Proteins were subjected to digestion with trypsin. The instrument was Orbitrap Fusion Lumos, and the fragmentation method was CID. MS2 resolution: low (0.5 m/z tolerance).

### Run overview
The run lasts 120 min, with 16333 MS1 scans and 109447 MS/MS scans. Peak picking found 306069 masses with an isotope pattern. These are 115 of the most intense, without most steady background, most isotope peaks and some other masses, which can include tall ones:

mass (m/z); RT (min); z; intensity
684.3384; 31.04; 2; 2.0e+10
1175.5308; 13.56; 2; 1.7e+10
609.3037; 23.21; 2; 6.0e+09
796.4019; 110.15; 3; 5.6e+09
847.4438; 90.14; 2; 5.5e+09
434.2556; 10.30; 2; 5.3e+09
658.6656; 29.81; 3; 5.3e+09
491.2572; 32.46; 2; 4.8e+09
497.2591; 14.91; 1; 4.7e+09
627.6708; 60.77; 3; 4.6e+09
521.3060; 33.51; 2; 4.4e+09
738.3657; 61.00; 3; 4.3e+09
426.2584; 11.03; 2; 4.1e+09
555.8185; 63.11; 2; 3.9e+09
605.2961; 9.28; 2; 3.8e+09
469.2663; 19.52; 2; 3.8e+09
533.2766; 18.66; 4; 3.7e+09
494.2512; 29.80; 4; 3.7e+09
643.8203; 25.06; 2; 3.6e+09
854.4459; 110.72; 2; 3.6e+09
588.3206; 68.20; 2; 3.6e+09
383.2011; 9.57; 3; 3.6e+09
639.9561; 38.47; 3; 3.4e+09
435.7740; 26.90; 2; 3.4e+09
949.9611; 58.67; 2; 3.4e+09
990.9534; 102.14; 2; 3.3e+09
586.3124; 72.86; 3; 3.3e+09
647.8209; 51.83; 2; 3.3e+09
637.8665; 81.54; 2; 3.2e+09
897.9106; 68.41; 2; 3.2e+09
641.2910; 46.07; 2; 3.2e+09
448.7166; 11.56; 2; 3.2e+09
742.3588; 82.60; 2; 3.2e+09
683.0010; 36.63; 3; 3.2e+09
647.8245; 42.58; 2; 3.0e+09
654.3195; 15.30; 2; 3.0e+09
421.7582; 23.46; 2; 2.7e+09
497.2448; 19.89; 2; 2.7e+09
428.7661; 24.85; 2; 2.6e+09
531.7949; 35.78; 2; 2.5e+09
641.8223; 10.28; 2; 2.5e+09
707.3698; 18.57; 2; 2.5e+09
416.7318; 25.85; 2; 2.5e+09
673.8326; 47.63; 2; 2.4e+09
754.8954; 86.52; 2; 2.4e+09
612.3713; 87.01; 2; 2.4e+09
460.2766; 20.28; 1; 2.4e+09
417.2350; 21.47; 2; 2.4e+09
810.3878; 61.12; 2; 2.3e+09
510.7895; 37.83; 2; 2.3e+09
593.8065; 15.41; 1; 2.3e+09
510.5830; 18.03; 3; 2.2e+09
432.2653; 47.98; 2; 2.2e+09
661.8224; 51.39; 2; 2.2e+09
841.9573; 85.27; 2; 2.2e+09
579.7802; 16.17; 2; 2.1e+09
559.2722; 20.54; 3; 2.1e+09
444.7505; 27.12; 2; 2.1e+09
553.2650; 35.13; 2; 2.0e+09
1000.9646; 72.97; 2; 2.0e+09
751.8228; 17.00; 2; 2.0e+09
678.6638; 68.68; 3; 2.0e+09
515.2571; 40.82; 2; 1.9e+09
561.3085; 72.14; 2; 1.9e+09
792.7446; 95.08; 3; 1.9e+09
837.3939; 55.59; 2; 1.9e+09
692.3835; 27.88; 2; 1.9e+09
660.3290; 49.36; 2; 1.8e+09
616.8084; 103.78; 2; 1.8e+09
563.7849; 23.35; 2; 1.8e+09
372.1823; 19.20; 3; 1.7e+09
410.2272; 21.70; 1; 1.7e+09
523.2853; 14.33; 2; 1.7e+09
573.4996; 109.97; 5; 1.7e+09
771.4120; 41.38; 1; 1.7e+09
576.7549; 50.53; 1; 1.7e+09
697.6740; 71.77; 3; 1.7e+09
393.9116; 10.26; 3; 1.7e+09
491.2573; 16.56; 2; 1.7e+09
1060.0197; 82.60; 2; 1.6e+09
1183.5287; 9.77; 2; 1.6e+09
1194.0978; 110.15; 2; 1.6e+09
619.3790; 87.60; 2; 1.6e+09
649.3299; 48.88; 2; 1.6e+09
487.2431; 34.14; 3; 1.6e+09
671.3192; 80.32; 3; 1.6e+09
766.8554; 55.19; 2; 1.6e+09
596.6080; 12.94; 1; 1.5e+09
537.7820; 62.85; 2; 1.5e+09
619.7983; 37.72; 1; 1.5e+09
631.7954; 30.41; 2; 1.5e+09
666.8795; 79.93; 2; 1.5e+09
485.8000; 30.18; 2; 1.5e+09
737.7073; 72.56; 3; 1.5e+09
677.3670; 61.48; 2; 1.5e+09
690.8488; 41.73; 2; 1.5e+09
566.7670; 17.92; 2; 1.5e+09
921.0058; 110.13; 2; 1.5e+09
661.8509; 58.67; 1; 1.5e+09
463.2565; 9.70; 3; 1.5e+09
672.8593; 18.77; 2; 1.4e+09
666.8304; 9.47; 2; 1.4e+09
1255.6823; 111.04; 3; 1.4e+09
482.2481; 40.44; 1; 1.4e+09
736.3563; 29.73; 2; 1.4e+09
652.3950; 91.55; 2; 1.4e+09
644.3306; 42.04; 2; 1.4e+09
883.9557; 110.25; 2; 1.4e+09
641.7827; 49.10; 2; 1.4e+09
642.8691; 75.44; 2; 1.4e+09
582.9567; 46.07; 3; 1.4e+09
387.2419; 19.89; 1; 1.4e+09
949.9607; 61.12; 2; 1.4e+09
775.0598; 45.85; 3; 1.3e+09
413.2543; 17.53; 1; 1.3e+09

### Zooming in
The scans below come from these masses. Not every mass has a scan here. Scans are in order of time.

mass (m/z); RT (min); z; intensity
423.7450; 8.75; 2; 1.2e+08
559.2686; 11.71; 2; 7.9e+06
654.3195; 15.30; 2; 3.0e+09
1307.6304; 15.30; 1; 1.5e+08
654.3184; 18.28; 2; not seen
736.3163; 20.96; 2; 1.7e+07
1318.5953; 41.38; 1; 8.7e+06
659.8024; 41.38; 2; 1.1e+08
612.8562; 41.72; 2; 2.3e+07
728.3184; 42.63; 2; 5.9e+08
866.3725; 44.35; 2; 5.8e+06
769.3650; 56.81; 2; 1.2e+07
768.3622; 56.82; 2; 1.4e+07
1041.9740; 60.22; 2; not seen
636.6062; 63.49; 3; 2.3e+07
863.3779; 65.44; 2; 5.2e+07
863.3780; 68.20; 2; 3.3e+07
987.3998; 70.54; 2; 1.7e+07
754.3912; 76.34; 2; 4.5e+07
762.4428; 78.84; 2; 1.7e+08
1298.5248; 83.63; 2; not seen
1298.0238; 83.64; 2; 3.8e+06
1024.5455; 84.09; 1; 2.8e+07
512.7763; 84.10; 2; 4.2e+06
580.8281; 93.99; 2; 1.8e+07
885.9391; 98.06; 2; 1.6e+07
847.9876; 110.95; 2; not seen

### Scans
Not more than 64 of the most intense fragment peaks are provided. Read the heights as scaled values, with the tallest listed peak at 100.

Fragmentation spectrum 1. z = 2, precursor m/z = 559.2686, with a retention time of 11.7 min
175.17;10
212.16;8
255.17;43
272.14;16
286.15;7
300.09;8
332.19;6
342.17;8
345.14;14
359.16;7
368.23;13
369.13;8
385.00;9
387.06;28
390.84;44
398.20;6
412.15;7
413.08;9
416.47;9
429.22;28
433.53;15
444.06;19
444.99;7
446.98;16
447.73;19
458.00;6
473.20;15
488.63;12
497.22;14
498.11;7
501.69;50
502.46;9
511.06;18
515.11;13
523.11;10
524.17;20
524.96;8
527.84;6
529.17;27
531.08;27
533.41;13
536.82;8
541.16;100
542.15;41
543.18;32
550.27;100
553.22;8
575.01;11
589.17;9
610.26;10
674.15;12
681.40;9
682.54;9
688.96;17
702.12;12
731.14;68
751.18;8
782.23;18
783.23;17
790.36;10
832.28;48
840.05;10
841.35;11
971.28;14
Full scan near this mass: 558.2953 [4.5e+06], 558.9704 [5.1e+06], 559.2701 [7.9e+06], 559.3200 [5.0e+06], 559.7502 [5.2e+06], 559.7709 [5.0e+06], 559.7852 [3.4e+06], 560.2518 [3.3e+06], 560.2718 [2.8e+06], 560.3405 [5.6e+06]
Potential peptides:
1. GDITGMNPGQK 99%
Interpreted peaks: y3 +GQK at 332.19, y4 +P at 429.22, y5 +N at 543.18, y5²⁺ at 272.14, y6 +M at 674.15, y7 +G at 731.14, y8 +T at 832.28, y9²⁺ +I at 473.20, b3 +GDI at 286.15, b4 +T at 387.06, b5 +G at 444.06, b6 +M at 575.01, b10 at 971.28, y4-NH3 at 412.15, a4 at 359.16, p-H2O²⁺ at 550.27, b5 isotope at 444.99

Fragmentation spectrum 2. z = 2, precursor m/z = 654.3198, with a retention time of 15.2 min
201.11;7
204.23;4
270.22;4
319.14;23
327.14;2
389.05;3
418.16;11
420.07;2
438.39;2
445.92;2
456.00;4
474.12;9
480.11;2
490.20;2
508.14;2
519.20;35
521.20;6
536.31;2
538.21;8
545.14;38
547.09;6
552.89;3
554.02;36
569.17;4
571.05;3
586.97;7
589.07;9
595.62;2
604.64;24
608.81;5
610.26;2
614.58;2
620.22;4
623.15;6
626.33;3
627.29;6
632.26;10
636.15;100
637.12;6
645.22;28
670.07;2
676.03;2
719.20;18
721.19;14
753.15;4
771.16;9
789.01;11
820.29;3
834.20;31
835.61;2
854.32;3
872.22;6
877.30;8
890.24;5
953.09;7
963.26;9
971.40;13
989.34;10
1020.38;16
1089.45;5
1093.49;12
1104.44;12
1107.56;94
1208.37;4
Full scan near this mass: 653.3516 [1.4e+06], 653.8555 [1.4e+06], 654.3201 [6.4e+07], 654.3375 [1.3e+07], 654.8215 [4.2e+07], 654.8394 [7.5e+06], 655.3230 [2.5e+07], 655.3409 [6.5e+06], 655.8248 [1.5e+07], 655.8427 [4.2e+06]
Potential peptides:
1. VTSGEDSITVDGK 99%
Interpreted peaks: y2 +GK at 204.23, y3 +D at 319.14, y4 +V at 418.16, y5 +T at 519.20, y6 +I at 632.26, y7 +S at 719.20, y8 +D at 834.20, y9 +E at 963.26, y10 +G at 1020.38, y11 +S at 1107.56, y11²⁺ at 554.02, y12 +T at 1208.37, y12²⁺ at 604.64, b2 +VT at 201.11, b5 +SGE at 474.12, b6 +D at 589.07, b7 +S at 676.03, b9 +IT at 890.24, b10 +V at 989.34, b11 +D at 1104.44, y11-H2O at 1089.45, y11-H2O²⁺ at 545.14, b3-H2O at 270.22, b4-H2O at 327.14, b5-H2O at 456.00, b6-H2O at 571.05, b8-H2O at 771.16, b9-H2O at 872.22, b10-H2O at 971.40, p-H2O²⁺ at 645.22

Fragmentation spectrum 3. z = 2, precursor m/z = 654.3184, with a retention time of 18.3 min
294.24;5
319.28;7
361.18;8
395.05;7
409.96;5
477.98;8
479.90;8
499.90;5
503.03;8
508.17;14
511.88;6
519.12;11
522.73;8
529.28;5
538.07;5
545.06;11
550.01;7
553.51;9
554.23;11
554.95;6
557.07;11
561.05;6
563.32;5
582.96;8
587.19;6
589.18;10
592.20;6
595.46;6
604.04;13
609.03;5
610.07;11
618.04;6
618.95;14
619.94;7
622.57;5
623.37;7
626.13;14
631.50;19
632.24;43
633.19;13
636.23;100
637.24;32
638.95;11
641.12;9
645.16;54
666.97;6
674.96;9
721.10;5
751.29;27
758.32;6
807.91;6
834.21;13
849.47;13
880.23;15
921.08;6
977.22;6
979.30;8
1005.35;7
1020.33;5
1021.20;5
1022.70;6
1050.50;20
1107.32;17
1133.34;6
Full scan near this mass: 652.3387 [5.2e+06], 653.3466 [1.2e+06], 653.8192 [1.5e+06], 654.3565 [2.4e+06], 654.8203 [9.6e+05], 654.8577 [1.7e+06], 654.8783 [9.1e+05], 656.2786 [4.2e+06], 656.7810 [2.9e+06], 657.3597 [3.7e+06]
Same precursor as scan 2, but 3 min later. The peaks in common include that scan's b6, y5, y6, y8, y10, y11 and y11²⁺.
Potential peptides:
1. VTSGEDSITVDGK 98%
Interpreted peaks: y5 at 519.12, y6 +I at 632.24, y8 +DS at 834.21, y10 +GE at 1020.33, y11 +S at 1107.32, y11²⁺ at 554.23, b6 at 589.18, p-H2O²⁺ at 645.16, y6 isotope at 633.19

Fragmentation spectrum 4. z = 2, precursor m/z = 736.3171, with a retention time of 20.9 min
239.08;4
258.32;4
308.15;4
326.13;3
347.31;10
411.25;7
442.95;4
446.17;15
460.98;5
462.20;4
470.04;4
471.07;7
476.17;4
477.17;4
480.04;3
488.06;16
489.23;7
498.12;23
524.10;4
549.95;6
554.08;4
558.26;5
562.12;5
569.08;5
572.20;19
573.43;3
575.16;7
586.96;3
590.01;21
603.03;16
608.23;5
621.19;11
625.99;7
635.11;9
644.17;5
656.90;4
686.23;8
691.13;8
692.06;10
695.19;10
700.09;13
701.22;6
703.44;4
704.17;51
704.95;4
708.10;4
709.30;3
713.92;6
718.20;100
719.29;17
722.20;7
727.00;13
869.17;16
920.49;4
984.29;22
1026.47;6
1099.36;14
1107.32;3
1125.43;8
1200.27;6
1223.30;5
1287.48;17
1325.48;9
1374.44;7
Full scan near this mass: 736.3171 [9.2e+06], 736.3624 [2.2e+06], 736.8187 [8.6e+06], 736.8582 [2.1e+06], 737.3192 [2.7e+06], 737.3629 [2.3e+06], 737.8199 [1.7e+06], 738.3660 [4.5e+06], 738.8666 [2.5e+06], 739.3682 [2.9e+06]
Potential peptides:
1. PSSTDDM[+15.9949]FEVAEK 99%
Interpreted peaks: y3 +AEK at 347.31, y4 +V at 446.17, y7 +M[+15.9949]FE at 869.17, y8 +D at 984.29, y9 +D at 1099.36, y10 +T at 1200.27, y11 +S at 1287.48, y11²⁺ at 644.17, y12 +S at 1374.44, b5 at 488.06, b6 +D at 603.03, b9 +M[+15.9949]FE at 1026.47, b10 +V at 1125.43, b12 +AE at 1325.48, y5-NH3 at 558.26, b5-H2O at 470.04, b10-H2O at 1107.32, p-H2O²⁺ at 727.00

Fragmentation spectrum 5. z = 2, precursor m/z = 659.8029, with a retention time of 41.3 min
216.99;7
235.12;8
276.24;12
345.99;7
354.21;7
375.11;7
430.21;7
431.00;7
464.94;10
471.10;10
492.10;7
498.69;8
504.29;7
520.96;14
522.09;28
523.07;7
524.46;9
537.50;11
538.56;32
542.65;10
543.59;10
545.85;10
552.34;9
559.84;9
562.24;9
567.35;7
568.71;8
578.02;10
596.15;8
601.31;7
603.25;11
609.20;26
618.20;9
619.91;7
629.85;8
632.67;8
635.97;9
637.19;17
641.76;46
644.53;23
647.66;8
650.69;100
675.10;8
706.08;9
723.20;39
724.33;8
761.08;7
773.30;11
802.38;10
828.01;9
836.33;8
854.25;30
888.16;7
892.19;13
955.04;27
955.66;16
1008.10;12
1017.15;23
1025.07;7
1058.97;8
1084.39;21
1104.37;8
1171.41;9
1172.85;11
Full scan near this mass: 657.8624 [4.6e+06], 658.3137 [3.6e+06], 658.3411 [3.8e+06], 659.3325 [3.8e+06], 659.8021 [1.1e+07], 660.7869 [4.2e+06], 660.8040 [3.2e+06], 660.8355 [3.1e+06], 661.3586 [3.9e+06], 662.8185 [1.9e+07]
Potential peptides:
1. FSETMNSFVEK 99%
Interpreted peaks: y2 +EK at 276.24, y3 +V at 375.11, y4 +F at 522.09, y5 +S at 609.20, y6 +N at 723.20, y7 +M at 854.25, y9 +ET at 1084.39, y9²⁺ at 542.65, y10 +S at 1171.41, b2 +FS at 235.12, b4 +ET at 464.94, b5 +M at 596.15, y4-H2O at 504.29, y7-H2O at 836.33, b2-H2O at 216.99, b3-H2O at 345.99, b5-H2O at 578.02, p-H2O²⁺ at 650.69, y4 isotope at 523.07, y6 isotope at 724.33

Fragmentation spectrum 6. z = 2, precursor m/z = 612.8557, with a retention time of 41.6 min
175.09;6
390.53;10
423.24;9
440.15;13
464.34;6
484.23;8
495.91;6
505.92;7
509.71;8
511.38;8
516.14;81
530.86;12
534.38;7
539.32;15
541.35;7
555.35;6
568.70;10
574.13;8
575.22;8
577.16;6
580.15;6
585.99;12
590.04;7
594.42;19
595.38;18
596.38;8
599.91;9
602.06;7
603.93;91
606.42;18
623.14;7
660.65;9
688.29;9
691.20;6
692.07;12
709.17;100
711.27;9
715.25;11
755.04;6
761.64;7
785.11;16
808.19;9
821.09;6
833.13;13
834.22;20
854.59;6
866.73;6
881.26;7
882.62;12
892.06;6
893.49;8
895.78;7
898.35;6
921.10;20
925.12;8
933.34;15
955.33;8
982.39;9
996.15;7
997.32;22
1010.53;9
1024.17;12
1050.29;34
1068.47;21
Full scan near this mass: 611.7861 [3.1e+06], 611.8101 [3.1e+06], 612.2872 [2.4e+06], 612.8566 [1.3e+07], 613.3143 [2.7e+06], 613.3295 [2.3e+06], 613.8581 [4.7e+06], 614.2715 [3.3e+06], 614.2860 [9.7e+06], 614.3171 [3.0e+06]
Potential peptides:
1. RLGLPGDVIER 99%
Interpreted peaks: y1 +R at 175.09, y4 +VIE at 516.14, y6 +GD at 688.29, y7 +P at 785.11, y8 +L at 898.35, y9 +G at 955.33, y10 +L at 1068.47, b4 at 440.15, b6 +PG at 594.42, b7 +D at 709.17, b8 +V at 808.19, b10 +IE at 1050.29, y8-NH3 at 881.26, b4-NH3 at 423.24, b6-NH3 at 577.16, b7-H2O at 691.20, b7-NH3 at 692.07, p-H2O²⁺ at 603.93

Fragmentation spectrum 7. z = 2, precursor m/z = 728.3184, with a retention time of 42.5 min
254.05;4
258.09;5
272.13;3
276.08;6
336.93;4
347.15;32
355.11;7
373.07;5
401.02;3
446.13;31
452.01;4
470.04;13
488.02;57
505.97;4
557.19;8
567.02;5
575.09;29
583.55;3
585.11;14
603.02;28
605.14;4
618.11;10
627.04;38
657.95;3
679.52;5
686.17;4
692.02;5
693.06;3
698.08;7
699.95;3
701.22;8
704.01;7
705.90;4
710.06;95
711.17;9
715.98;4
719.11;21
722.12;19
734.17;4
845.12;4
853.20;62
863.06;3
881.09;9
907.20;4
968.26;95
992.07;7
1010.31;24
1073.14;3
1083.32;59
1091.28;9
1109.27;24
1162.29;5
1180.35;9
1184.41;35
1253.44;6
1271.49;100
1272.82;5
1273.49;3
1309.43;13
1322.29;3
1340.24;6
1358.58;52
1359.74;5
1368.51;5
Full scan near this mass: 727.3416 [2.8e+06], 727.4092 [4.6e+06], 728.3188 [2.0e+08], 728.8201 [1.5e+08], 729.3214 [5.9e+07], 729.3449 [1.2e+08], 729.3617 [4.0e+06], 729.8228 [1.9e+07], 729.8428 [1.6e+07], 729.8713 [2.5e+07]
Against scan 4, this peptide measures about 16.00 Da lighter. Recurring here: scan 4's b5, b6, y3 and y4. Shifted by that mass: that scan's b9 to 1010.31, b10 to 1109.27, b12 to 1309.43, y7 to 853.20, y8 to 968.26.
Potential peptides:
1. PSSTDDMFEVAEK 99%
Interpreted peaks: y2 +EK at 276.08, y3 +A at 347.15, y4 +V at 446.13, y5 +E at 575.09, y6 +F at 722.12, y7 +M at 853.20, y8 +D at 968.26, y9 +D at 1083.32, y10 +T at 1184.41, y11 +S at 1271.49, y12 +S at 1358.58, b3 +PSS at 272.13, b4 +T at 373.07, b5 +D at 488.02, b6 +D at 603.02, b7 +M at 734.17, b8 +F at 881.09, b9 +E at 1010.31, b10 +V at 1109.27, b11 +A at 1180.35, b12 +E at 1309.43, y2-H2O at 258.09, y5-H2O at 557.19, y11-H2O at 1253.44, b3-H2O at 254.05, b4-H2O at 355.11, b5-H2O at 470.04, b6-H2O at 585.11, b7-H2O at 715.98, b8-H2O at 863.06, b10-H2O at 1091.28, b11-H2O at 1162.29, p-H2O²⁺ at 719.11, y12 isotope at 1359.74

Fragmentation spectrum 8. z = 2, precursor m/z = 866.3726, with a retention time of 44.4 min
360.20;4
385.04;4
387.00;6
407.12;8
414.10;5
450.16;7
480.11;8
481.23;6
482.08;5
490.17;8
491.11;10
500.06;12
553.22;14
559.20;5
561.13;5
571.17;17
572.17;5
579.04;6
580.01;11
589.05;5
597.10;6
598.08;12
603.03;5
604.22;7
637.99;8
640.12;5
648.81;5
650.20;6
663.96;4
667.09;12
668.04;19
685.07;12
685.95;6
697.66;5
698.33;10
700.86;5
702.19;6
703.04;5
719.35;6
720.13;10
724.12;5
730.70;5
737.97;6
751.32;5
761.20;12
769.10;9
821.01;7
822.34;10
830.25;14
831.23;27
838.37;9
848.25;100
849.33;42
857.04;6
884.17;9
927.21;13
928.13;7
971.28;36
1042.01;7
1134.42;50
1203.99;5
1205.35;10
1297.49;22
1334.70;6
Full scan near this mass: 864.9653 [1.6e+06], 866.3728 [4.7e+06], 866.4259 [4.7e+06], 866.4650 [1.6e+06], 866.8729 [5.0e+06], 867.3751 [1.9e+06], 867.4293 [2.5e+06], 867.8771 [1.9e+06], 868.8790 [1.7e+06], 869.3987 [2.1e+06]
Potential peptides:
1. VGDYYYSDATFSSEK 99%
Interpreted peaks: y4 at 450.16, y5 +F at 597.10, y6 +T at 698.33, y8 +DA at 884.17, y9 +S at 971.28, y10 +Y at 1134.42, y11 +Y at 1297.49, y12²⁺ +Y at 730.70, b5 at 598.08, b6 +Y at 761.20, b7 +S at 848.25, y7-H2O at 751.32, b7-H2O at 830.25, a4 at 407.12, b7 isotope at 849.33

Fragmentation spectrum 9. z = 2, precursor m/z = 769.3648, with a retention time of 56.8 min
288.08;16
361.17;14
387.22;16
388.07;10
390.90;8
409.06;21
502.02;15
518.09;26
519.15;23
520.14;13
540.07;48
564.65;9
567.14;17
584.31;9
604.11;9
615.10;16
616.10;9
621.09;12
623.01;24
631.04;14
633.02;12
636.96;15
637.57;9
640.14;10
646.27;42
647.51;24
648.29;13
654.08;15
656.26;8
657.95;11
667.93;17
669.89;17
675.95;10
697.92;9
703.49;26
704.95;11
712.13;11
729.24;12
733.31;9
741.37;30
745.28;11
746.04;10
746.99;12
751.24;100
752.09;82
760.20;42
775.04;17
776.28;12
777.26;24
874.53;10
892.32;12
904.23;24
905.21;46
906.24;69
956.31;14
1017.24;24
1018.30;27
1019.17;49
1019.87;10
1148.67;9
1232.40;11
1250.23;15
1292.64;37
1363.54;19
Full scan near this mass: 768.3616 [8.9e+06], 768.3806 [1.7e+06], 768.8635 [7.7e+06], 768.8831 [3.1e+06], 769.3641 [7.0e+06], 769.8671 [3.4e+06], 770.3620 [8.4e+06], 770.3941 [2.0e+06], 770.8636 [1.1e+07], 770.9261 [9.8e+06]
Potential peptides:
1. MN[+0.9840]SGEIEEGAMVLR via the M+1 peak 80%
2. MNSGEIEEGAMVLR via the M+2 peak 10%
Interpreted peaks (best match): y2 +LR at 288.08, y3 +V at 387.22, y4 +M at 518.09, y6 +GA at 646.27, y7 +E at 775.04, y8 +E at 904.23, y9 +I at 1017.24, b4 at 390.90, b6 +EI at 633.02, b10 at 1019.17, b5-H2O at 502.02, b6-H2O at 615.10

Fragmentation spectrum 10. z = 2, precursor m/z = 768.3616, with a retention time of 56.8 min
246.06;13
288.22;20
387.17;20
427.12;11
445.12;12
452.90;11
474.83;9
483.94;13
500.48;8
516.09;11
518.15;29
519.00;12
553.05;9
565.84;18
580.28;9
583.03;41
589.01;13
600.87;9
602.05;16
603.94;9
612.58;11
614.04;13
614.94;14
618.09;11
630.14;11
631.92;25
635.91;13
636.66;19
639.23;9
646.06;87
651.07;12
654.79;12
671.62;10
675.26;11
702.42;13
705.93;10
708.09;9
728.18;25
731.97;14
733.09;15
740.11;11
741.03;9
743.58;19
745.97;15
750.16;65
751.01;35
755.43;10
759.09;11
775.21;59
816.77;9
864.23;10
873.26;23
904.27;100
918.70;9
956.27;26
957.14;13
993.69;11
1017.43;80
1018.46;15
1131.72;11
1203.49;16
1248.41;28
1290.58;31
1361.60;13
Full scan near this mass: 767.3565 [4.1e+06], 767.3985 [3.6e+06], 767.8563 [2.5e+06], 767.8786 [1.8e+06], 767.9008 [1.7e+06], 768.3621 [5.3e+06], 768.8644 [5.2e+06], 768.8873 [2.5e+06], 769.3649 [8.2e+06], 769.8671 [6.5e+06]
Potential peptides:
1. MNSGEIEEGAMVLR 99%
Interpreted peaks: y2 +LR at 288.22, y3 +V at 387.17, y4 +M at 518.15, y5 +A at 589.01, y7 +EG at 775.21, y8 +E at 904.27, y8²⁺ at 452.90, y9 +I at 1017.43, y11 +GE at 1203.49, y12 +S at 1290.58, b2 +MN at 246.06, b6 at 631.92, b12 at 1248.41, b13 +L at 1361.60, b6-H2O at 614.04, b8-NH3 at 873.26, y6 or y12²⁺ at 646.06, y9 isotope at 1018.46

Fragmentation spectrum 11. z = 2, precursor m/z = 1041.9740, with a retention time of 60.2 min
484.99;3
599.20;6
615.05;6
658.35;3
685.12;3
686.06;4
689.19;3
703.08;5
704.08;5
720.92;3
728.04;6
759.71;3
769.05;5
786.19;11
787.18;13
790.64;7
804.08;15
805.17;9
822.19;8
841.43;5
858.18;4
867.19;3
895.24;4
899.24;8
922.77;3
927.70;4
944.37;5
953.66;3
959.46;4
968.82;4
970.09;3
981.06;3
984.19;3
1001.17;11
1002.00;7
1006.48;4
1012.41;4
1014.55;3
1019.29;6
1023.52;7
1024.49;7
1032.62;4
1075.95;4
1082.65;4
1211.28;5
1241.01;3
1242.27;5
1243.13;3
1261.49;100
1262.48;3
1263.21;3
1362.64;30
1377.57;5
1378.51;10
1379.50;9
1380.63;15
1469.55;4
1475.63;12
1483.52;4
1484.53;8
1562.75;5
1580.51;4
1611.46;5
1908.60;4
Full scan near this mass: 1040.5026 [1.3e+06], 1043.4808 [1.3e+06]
Potential peptides:
1. GYENGSLTPYGSEGYAYVR 99%
Interpreted peaks: y8 at 944.37, y9 +G at 1001.17, y11 +PY at 1261.49, y12 +T at 1362.64, y13 +L at 1475.63, y14 +S at 1562.75, b8 at 822.19, b18 at 1908.60, b7-H2O at 703.08, b8-H2O at 804.08, y9 isotope at 1002.00, y11 isotope at 1262.48

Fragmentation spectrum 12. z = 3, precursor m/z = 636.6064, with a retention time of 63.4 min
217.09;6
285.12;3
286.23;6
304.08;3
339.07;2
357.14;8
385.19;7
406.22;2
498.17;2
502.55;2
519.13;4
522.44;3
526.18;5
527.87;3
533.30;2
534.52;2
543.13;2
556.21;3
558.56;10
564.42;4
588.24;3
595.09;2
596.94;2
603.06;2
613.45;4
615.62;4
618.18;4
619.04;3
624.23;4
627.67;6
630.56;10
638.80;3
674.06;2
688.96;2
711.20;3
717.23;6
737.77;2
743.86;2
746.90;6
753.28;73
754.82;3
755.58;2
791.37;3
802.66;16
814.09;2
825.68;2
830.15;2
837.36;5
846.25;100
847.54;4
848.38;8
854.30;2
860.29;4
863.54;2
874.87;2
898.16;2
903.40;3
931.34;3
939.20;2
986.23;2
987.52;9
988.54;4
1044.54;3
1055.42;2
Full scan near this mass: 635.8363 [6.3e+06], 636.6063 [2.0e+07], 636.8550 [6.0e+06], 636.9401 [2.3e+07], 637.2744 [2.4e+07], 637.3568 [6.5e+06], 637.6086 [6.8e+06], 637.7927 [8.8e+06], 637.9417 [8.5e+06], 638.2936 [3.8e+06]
Potential peptides:
1. TDSVC[+125.0477]PLQC[+125.0477]PAHSHY 99%
Interpreted peaks: y4 at 543.13, y11²⁺ at 753.28, y12²⁺ +V at 802.66, y13²⁺ +S at 846.25, b2 +TD at 217.09, b3 +S at 304.08, y13-H2O³⁺ at 558.56, b4-H2O at 385.19

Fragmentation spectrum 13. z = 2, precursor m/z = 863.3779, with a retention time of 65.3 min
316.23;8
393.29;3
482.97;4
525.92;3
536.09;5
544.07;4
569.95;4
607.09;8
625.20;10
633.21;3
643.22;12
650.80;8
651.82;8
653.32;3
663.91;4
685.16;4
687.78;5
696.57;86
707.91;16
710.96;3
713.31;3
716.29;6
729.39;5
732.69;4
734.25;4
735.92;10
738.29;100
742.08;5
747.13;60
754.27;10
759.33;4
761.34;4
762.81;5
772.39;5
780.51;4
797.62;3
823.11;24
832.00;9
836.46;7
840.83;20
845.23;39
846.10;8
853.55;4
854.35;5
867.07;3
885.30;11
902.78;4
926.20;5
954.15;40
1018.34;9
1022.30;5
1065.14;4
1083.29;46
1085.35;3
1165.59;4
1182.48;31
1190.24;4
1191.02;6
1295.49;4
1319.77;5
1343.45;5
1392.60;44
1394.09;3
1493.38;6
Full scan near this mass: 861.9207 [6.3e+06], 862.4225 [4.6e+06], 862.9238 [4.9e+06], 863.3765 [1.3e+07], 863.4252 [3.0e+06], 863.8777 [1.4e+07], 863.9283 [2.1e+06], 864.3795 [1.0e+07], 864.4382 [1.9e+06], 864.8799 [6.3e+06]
Potential peptides:
1. MTTPIVEMDGDEMTR 99%
Interpreted peaks: y4 at 536.09, y6 +GD at 707.91, y7 +D at 823.11, y8 +M at 954.15, y9 +E at 1083.29, y10 +V at 1182.48, y11 +I at 1295.49, y12 +P at 1392.60, y12²⁺ at 696.57, y13²⁺ +T at 747.13, b5 at 544.07, b6 +V at 643.22, b7 +E at 772.39, b9 +MD at 1018.34, b11 +GD at 1190.24, y5-H2O at 633.21, y9-H2O at 1065.14, y13-H2O²⁺ at 738.29, b6-H2O at 625.20, b7-H2O at 754.27, b8-H2O at 885.30, p-H2O²⁺ at 854.35

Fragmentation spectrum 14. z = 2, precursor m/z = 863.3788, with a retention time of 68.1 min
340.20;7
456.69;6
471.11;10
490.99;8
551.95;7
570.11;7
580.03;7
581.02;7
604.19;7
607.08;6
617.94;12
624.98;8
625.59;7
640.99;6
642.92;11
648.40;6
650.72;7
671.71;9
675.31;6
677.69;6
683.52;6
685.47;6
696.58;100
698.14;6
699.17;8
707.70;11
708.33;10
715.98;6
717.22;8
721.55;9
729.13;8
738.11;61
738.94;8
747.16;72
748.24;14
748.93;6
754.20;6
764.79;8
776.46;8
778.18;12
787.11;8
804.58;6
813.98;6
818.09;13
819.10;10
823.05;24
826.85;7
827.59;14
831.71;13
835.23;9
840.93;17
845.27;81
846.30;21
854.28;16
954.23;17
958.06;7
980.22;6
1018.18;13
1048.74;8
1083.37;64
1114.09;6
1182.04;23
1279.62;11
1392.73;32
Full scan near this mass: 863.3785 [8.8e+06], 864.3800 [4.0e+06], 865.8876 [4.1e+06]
Same precursor as scan 13, but 3 min later. Recurring here: scan 13's b9, y6, y7, y8, y9, y12, y12²⁺ and y13²⁺.
Potential peptides:
1. MTTPIVEMDGDEMTR 99%
Interpreted peaks: y6 at 708.33, y7 +D at 823.05, y8 +M at 954.23, y9 +E at 1083.37, y11²⁺ +IV at 648.40, y12 +P at 1392.73, y12²⁺ at 696.58, y13²⁺ +T at 747.16, b6 at 642.92, b9 +EMD at 1018.18, y13-H2O²⁺ at 738.11, b6-H2O at 624.98, b7-H2O at 754.20, p-H2O²⁺ at 854.28

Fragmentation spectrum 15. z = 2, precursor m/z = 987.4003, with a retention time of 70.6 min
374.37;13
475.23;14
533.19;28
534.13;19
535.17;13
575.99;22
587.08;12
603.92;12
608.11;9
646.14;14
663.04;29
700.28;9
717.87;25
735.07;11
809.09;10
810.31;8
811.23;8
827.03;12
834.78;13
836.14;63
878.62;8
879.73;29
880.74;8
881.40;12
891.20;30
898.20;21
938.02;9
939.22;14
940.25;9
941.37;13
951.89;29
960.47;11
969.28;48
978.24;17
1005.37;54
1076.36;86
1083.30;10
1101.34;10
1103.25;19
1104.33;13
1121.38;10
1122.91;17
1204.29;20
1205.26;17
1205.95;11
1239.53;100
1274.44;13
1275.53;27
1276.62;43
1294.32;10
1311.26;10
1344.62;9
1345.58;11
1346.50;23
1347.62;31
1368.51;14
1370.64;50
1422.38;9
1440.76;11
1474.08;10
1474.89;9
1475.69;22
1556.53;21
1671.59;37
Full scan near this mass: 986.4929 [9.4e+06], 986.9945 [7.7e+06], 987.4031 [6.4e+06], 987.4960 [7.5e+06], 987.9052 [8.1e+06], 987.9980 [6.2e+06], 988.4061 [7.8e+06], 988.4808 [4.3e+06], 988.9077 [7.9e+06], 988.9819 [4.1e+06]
Potential peptides:
1. NGMDWMYANC[+125.0477]STTAQR 99%
Interpreted peaks: y4 at 475.23, y7 +C[+125.0477]ST at 891.20, y8 +N at 1005.37, y9 +A at 1076.36, y10 +Y at 1239.53, y11 +M at 1370.64, y12 +W at 1556.53, y13 +D at 1671.59, y13²⁺ at 836.14, b6 at 735.07, b7 +Y at 898.20, b8 +A at 969.28, b9 +N at 1083.30, b10 +C[+125.0477] at 1311.26, b5-NH3 at 587.08, b10-NH3 at 1294.32, p-H2O²⁺ at 978.24

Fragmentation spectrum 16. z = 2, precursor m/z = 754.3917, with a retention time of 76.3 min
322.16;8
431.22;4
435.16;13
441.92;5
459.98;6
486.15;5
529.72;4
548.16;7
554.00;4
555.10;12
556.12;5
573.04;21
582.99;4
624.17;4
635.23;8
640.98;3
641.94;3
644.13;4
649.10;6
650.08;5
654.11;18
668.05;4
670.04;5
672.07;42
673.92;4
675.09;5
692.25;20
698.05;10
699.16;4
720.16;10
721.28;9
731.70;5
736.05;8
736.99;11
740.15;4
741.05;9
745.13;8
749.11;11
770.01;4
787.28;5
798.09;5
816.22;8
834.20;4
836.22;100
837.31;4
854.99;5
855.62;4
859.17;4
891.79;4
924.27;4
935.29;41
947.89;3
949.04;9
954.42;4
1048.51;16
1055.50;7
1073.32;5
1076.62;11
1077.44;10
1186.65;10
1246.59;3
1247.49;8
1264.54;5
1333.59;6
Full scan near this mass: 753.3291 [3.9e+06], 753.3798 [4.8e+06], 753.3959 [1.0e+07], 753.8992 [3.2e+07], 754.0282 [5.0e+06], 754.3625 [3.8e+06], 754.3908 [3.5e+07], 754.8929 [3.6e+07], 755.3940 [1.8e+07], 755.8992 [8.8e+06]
Potential peptides:
1. ASDGELVSGGSILFR 99%
Interpreted peaks: y2 +FR at 322.16, y3 +L at 435.16, y4 +I at 548.16, y5 +S at 635.23, y6 +G at 692.25, y7 +G at 749.11, y8 +S at 836.22, y9 +V at 935.29, y10 +L at 1048.51, b5 at 459.98, b6 +L at 573.04, b7 +V at 672.07, b9 +SG at 816.22, b12 +GSI at 1073.32, b13 +L at 1186.65, b14 +F at 1333.59, b5-H2O at 441.92, b6-H2O at 555.10, b7-H2O at 654.11, b8-H2O at 741.05, b9-H2O at 798.09, b12-H2O at 1055.50, a7 at 644.13, p-H2O²⁺ at 745.13, b6-H2O isotope at 556.12, y8 isotope at 837.31

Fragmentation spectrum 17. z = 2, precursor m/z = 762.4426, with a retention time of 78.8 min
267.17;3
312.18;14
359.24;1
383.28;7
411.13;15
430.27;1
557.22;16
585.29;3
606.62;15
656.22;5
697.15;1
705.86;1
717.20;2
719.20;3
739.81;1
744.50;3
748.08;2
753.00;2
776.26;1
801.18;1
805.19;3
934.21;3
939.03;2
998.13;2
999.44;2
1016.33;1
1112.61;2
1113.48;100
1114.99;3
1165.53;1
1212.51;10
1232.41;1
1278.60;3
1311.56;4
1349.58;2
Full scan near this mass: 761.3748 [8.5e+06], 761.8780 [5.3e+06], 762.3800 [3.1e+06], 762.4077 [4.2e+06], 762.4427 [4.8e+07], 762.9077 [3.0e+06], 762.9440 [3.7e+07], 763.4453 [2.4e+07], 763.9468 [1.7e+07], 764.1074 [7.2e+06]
Potential peptides:
1. VLVVPTNEELAIAR 99%
Interpreted peaks: y10 at 1113.48, y10²⁺ at 557.22, y11 +V at 1212.51, y11²⁺ at 606.62, y12 +V at 1311.56, y12²⁺ at 656.22, b3 +VLV at 312.18, b4 +V at 411.13, b11 at 1165.53, b12 +I at 1278.60, a4 at 383.28

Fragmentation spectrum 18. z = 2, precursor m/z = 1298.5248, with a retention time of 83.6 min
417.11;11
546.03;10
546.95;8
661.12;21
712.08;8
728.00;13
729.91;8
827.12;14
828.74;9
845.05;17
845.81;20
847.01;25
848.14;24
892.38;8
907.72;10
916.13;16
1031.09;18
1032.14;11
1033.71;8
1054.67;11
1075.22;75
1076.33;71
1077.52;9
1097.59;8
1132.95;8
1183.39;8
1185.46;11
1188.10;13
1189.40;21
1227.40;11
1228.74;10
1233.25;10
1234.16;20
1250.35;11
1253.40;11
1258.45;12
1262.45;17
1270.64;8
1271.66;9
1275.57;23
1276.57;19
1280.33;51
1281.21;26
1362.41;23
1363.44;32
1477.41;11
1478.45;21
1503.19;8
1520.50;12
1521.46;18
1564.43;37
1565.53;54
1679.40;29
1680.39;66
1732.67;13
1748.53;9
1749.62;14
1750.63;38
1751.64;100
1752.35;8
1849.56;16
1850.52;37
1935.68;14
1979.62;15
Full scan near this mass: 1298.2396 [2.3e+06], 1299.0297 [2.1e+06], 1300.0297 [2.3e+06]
Potential peptides:
1. GEDVTDEVADSDSSLC[+125.0477]WDEAGNR via the M+1 peak 99%
Interpreted peaks: y4 at 417.11, y5 +E at 546.03, y6 +D at 661.12, y7 +W at 847.01, y8 +C[+125.0477] at 1075.22, y9 +L at 1188.10, y10 +S at 1275.57, y11 +S at 1362.41, y12 +D at 1477.41, y13 +S at 1564.43, y14 +D at 1679.40, y15 +A at 1750.63, y16 +V at 1849.56, b8 at 845.05, b9 +A at 916.13, b10 +D at 1031.09, b12 +SD at 1233.25, b15 +SSL at 1520.50, b16 +C[+125.0477] at 1748.53, b7-H2O at 728.00, b8-H2O at 827.12, b10 isotope at 1032.14, y10 isotope at 1276.57

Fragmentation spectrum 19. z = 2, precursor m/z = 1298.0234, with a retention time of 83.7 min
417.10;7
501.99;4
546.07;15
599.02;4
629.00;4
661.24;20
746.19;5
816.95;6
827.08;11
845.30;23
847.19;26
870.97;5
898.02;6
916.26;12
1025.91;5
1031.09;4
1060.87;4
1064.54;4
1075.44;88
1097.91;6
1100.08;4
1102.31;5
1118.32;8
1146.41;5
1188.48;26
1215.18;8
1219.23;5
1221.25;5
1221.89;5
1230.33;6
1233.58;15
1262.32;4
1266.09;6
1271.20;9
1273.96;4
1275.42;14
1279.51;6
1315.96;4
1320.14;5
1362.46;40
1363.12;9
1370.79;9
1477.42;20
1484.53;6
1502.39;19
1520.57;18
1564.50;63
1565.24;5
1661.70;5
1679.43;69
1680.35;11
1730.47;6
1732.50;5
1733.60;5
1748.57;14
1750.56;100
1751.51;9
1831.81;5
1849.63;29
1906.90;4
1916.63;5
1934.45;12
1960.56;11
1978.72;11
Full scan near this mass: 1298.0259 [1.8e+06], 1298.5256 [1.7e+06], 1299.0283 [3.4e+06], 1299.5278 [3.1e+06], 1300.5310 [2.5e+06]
Potential peptides:
1. GEDVTDEVADSDSSLC[+125.0477]WDEAGNR 99%
Interpreted peaks: y4 at 417.10, y5 +E at 546.07, y6 +D at 661.24, y7 +W at 847.19, y8 +C[+125.0477] at 1075.44, y9 +L at 1188.48, y10 +S at 1275.42, y11 +S at 1362.46, y12 +D at 1477.42, y13 +S at 1564.50, y14 +D at 1679.43, y15 +A at 1750.56, y16 +V at 1849.63, y17 +E at 1978.72, y19²⁺ +TD at 1097.91, b5 at 501.99, b7 +DE at 746.19, b8 +V at 845.30, b9 +A at 916.26, b11 +DS at 1118.32, b12 +D at 1233.58, b15 +SSL at 1520.57, b16 +C[+125.0477] at 1748.57, b17 +W at 1934.45, y14-H2O at 1661.70, y15-H2O at 1732.50, y16-H2O at 1831.81, y17-H2O at 1960.56, b6-H2O at 599.02, b8-H2O at 827.08, b12-H2O at 1215.18, b15-H2O at 1502.39, b16-H2O at 1730.47, b17-H2O at 1916.63, y14 isotope at 1680.35, y15 isotope at 1751.51

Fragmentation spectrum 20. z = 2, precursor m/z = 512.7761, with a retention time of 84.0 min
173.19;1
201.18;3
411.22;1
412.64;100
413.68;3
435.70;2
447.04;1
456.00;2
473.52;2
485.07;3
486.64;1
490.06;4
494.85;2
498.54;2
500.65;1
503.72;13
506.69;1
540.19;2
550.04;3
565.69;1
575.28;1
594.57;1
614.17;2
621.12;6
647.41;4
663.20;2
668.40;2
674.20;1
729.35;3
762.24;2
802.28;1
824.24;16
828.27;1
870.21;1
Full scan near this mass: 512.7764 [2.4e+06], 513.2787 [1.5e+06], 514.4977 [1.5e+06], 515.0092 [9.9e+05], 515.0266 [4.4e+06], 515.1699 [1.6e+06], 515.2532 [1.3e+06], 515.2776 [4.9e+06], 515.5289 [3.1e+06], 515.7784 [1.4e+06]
Potential peptides:
1. LSPLEYFR 95%
Interpreted peaks: y3 +YFR at 485.07, y4 +E at 614.17, y6 +PL at 824.24, y6²⁺ at 412.64, y7²⁺ +S at 456.00, b2 +LS at 201.18, p-H2O²⁺ at 503.72

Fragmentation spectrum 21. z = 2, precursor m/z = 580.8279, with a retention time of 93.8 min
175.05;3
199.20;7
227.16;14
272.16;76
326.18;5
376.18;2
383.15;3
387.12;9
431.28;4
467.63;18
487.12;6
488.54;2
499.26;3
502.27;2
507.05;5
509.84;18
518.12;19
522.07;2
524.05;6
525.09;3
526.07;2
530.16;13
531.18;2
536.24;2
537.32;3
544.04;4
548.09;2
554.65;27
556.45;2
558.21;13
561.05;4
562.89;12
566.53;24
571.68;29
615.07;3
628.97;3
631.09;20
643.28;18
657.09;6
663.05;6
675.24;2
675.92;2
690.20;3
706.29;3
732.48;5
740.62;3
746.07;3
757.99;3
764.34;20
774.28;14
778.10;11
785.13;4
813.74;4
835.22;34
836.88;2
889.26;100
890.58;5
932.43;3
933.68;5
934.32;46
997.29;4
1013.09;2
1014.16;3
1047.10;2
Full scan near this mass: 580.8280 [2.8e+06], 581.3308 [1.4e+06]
Potential peptides:
1. ILVGFLMDPR 99%
Interpreted peaks: y1 +R at 175.05, y2 +P at 272.16, y3 +D at 387.12, y4 +M at 518.12, y5 +L at 631.09, y6 +F at 778.10, y7 +G at 835.22, y8 +V at 934.32, y8²⁺ at 467.63, b2 +IL at 227.16, b3 +V at 326.18, b4 +G at 383.15, b5 +F at 530.16, b6 +L at 643.28, b7 +M at 774.28, b8 +D at 889.26, p-H2O²⁺ at 571.68, b5 isotope at 531.18

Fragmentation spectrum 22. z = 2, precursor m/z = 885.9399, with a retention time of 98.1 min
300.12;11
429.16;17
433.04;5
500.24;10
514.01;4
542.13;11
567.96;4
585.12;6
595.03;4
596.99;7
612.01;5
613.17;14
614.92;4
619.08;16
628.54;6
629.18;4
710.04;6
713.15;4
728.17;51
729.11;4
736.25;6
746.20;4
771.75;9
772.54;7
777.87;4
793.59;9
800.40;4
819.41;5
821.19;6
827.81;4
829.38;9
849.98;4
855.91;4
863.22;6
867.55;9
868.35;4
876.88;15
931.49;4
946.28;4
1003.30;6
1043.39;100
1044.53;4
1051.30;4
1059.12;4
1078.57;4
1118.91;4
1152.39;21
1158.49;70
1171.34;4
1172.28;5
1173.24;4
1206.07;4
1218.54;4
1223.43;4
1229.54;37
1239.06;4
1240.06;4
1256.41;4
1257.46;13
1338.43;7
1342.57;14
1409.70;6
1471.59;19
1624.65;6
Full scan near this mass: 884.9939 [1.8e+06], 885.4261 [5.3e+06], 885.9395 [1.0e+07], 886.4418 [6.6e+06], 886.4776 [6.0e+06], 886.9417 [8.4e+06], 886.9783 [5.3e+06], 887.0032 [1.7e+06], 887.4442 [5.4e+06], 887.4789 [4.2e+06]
Potential peptides:
1. IWELADPC[+125.0477]VSVANTK 99%
Interpreted peaks: y4 at 433.04, y6 +SV at 619.08, y8 +C[+125.0477]V at 946.28, y9 +P at 1043.39, y10 +D at 1158.49, y11 +A at 1229.54, y12 +L at 1342.57, y13 +E at 1471.59, y13²⁺ at 736.25, y14²⁺ +W at 829.38, b2 +IW at 300.12, b3 +E at 429.16, b4 +L at 542.13, b5 +A at 613.17, b6 +D at 728.17, b9 +PC[+125.0477]V at 1152.39, b11 +SV at 1338.43, b12 +A at 1409.70, b14 +NT at 1624.65, a5 at 585.12, p-H2O²⁺ at 876.88, b6 isotope at 729.11, y9 isotope at 1044.53

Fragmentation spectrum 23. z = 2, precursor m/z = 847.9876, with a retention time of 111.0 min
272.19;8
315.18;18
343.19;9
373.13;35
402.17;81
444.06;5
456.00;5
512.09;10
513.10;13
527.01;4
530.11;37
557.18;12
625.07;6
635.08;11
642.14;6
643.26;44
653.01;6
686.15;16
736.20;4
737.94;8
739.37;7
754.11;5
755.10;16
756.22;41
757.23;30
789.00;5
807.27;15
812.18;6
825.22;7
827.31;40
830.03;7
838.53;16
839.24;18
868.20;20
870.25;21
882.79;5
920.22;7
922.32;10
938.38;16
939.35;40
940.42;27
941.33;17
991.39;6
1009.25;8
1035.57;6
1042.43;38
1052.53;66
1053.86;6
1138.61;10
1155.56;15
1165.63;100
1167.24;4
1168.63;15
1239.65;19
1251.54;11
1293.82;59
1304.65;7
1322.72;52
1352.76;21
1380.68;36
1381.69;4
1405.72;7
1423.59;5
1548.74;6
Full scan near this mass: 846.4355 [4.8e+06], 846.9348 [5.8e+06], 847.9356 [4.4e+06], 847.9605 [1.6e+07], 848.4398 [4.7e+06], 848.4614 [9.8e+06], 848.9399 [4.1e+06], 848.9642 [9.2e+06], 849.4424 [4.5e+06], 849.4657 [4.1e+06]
Potential peptides:
1. NEVIADIIALLQSPAK 99%
Interpreted peaks: y3 +PAK at 315.18, y4 +S at 402.17, y5 +Q at 530.11, y6 +L at 643.26, y7 +L at 756.22, y8 +A at 827.31, y11 +DII at 1168.63, y12 +A at 1239.65, y13 +I at 1352.76, b3 +NEV at 343.19, b4 +I at 456.00, b6 +AD at 642.14, b7 +I at 755.10, b8 +I at 868.20, b9 +A at 939.35, b10 +L at 1052.53, b11 +L at 1165.63, b12 +Q at 1293.82, b13 +S at 1380.68, b15 +PA at 1548.74, y5-H2O at 512.09, y5-NH3 at 513.10, y7-NH3 at 739.37, b6-NH3 at 625.07, b9-NH3 at 922.32, b13 isotope at 1381.69

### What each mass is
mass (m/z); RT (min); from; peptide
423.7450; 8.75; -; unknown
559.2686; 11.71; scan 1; GDITGMNPGQK
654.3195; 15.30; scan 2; VTSGEDSITVDGK
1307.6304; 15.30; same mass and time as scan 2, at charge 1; VTSGEDSITVDGK
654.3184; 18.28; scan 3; VTSGEDSITVDGK
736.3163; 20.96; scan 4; PSSTDDM[+15.9949]FEVAEK
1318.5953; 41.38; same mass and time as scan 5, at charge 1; FSETMNSFVEK
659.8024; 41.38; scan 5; FSETMNSFVEK
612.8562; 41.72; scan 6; RLGLPGDVIER
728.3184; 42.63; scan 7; PSSTDDMFEVAEK
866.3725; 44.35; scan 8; VGDYYYSDATFSSEK
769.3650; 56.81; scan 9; MN[+0.9840]SGEIEEGAMVLR via the M+1 peak (uncertain)
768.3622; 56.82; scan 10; MNSGEIEEGAMVLR
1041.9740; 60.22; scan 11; GYENGSLTPYGSEGYAYVR
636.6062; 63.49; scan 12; TDSVC[+125.0477]PLQC[+125.0477]PAHSHY
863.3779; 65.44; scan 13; MTTPIVEMDGDEMTR
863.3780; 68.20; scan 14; MTTPIVEMDGDEMTR
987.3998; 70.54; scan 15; NGMDWMYANC[+125.0477]STTAQR
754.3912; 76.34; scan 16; ASDGELVSGGSILFR
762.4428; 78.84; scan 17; VLVVPTNEELAIAR
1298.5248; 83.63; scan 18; GEDVTDEVADSDSSLC[+125.0477]WDEAGNR via the M+1 peak
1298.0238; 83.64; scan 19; GEDVTDEVADSDSSLC[+125.0477]WDEAGNR
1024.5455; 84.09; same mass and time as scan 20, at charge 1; LSPLEYFR
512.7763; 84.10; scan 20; LSPLEYFR
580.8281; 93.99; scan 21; ILVGFLMDPR
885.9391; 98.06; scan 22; IWELADPC[+125.0477]VSVANTK
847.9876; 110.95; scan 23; NEVIADIIALLQSPAK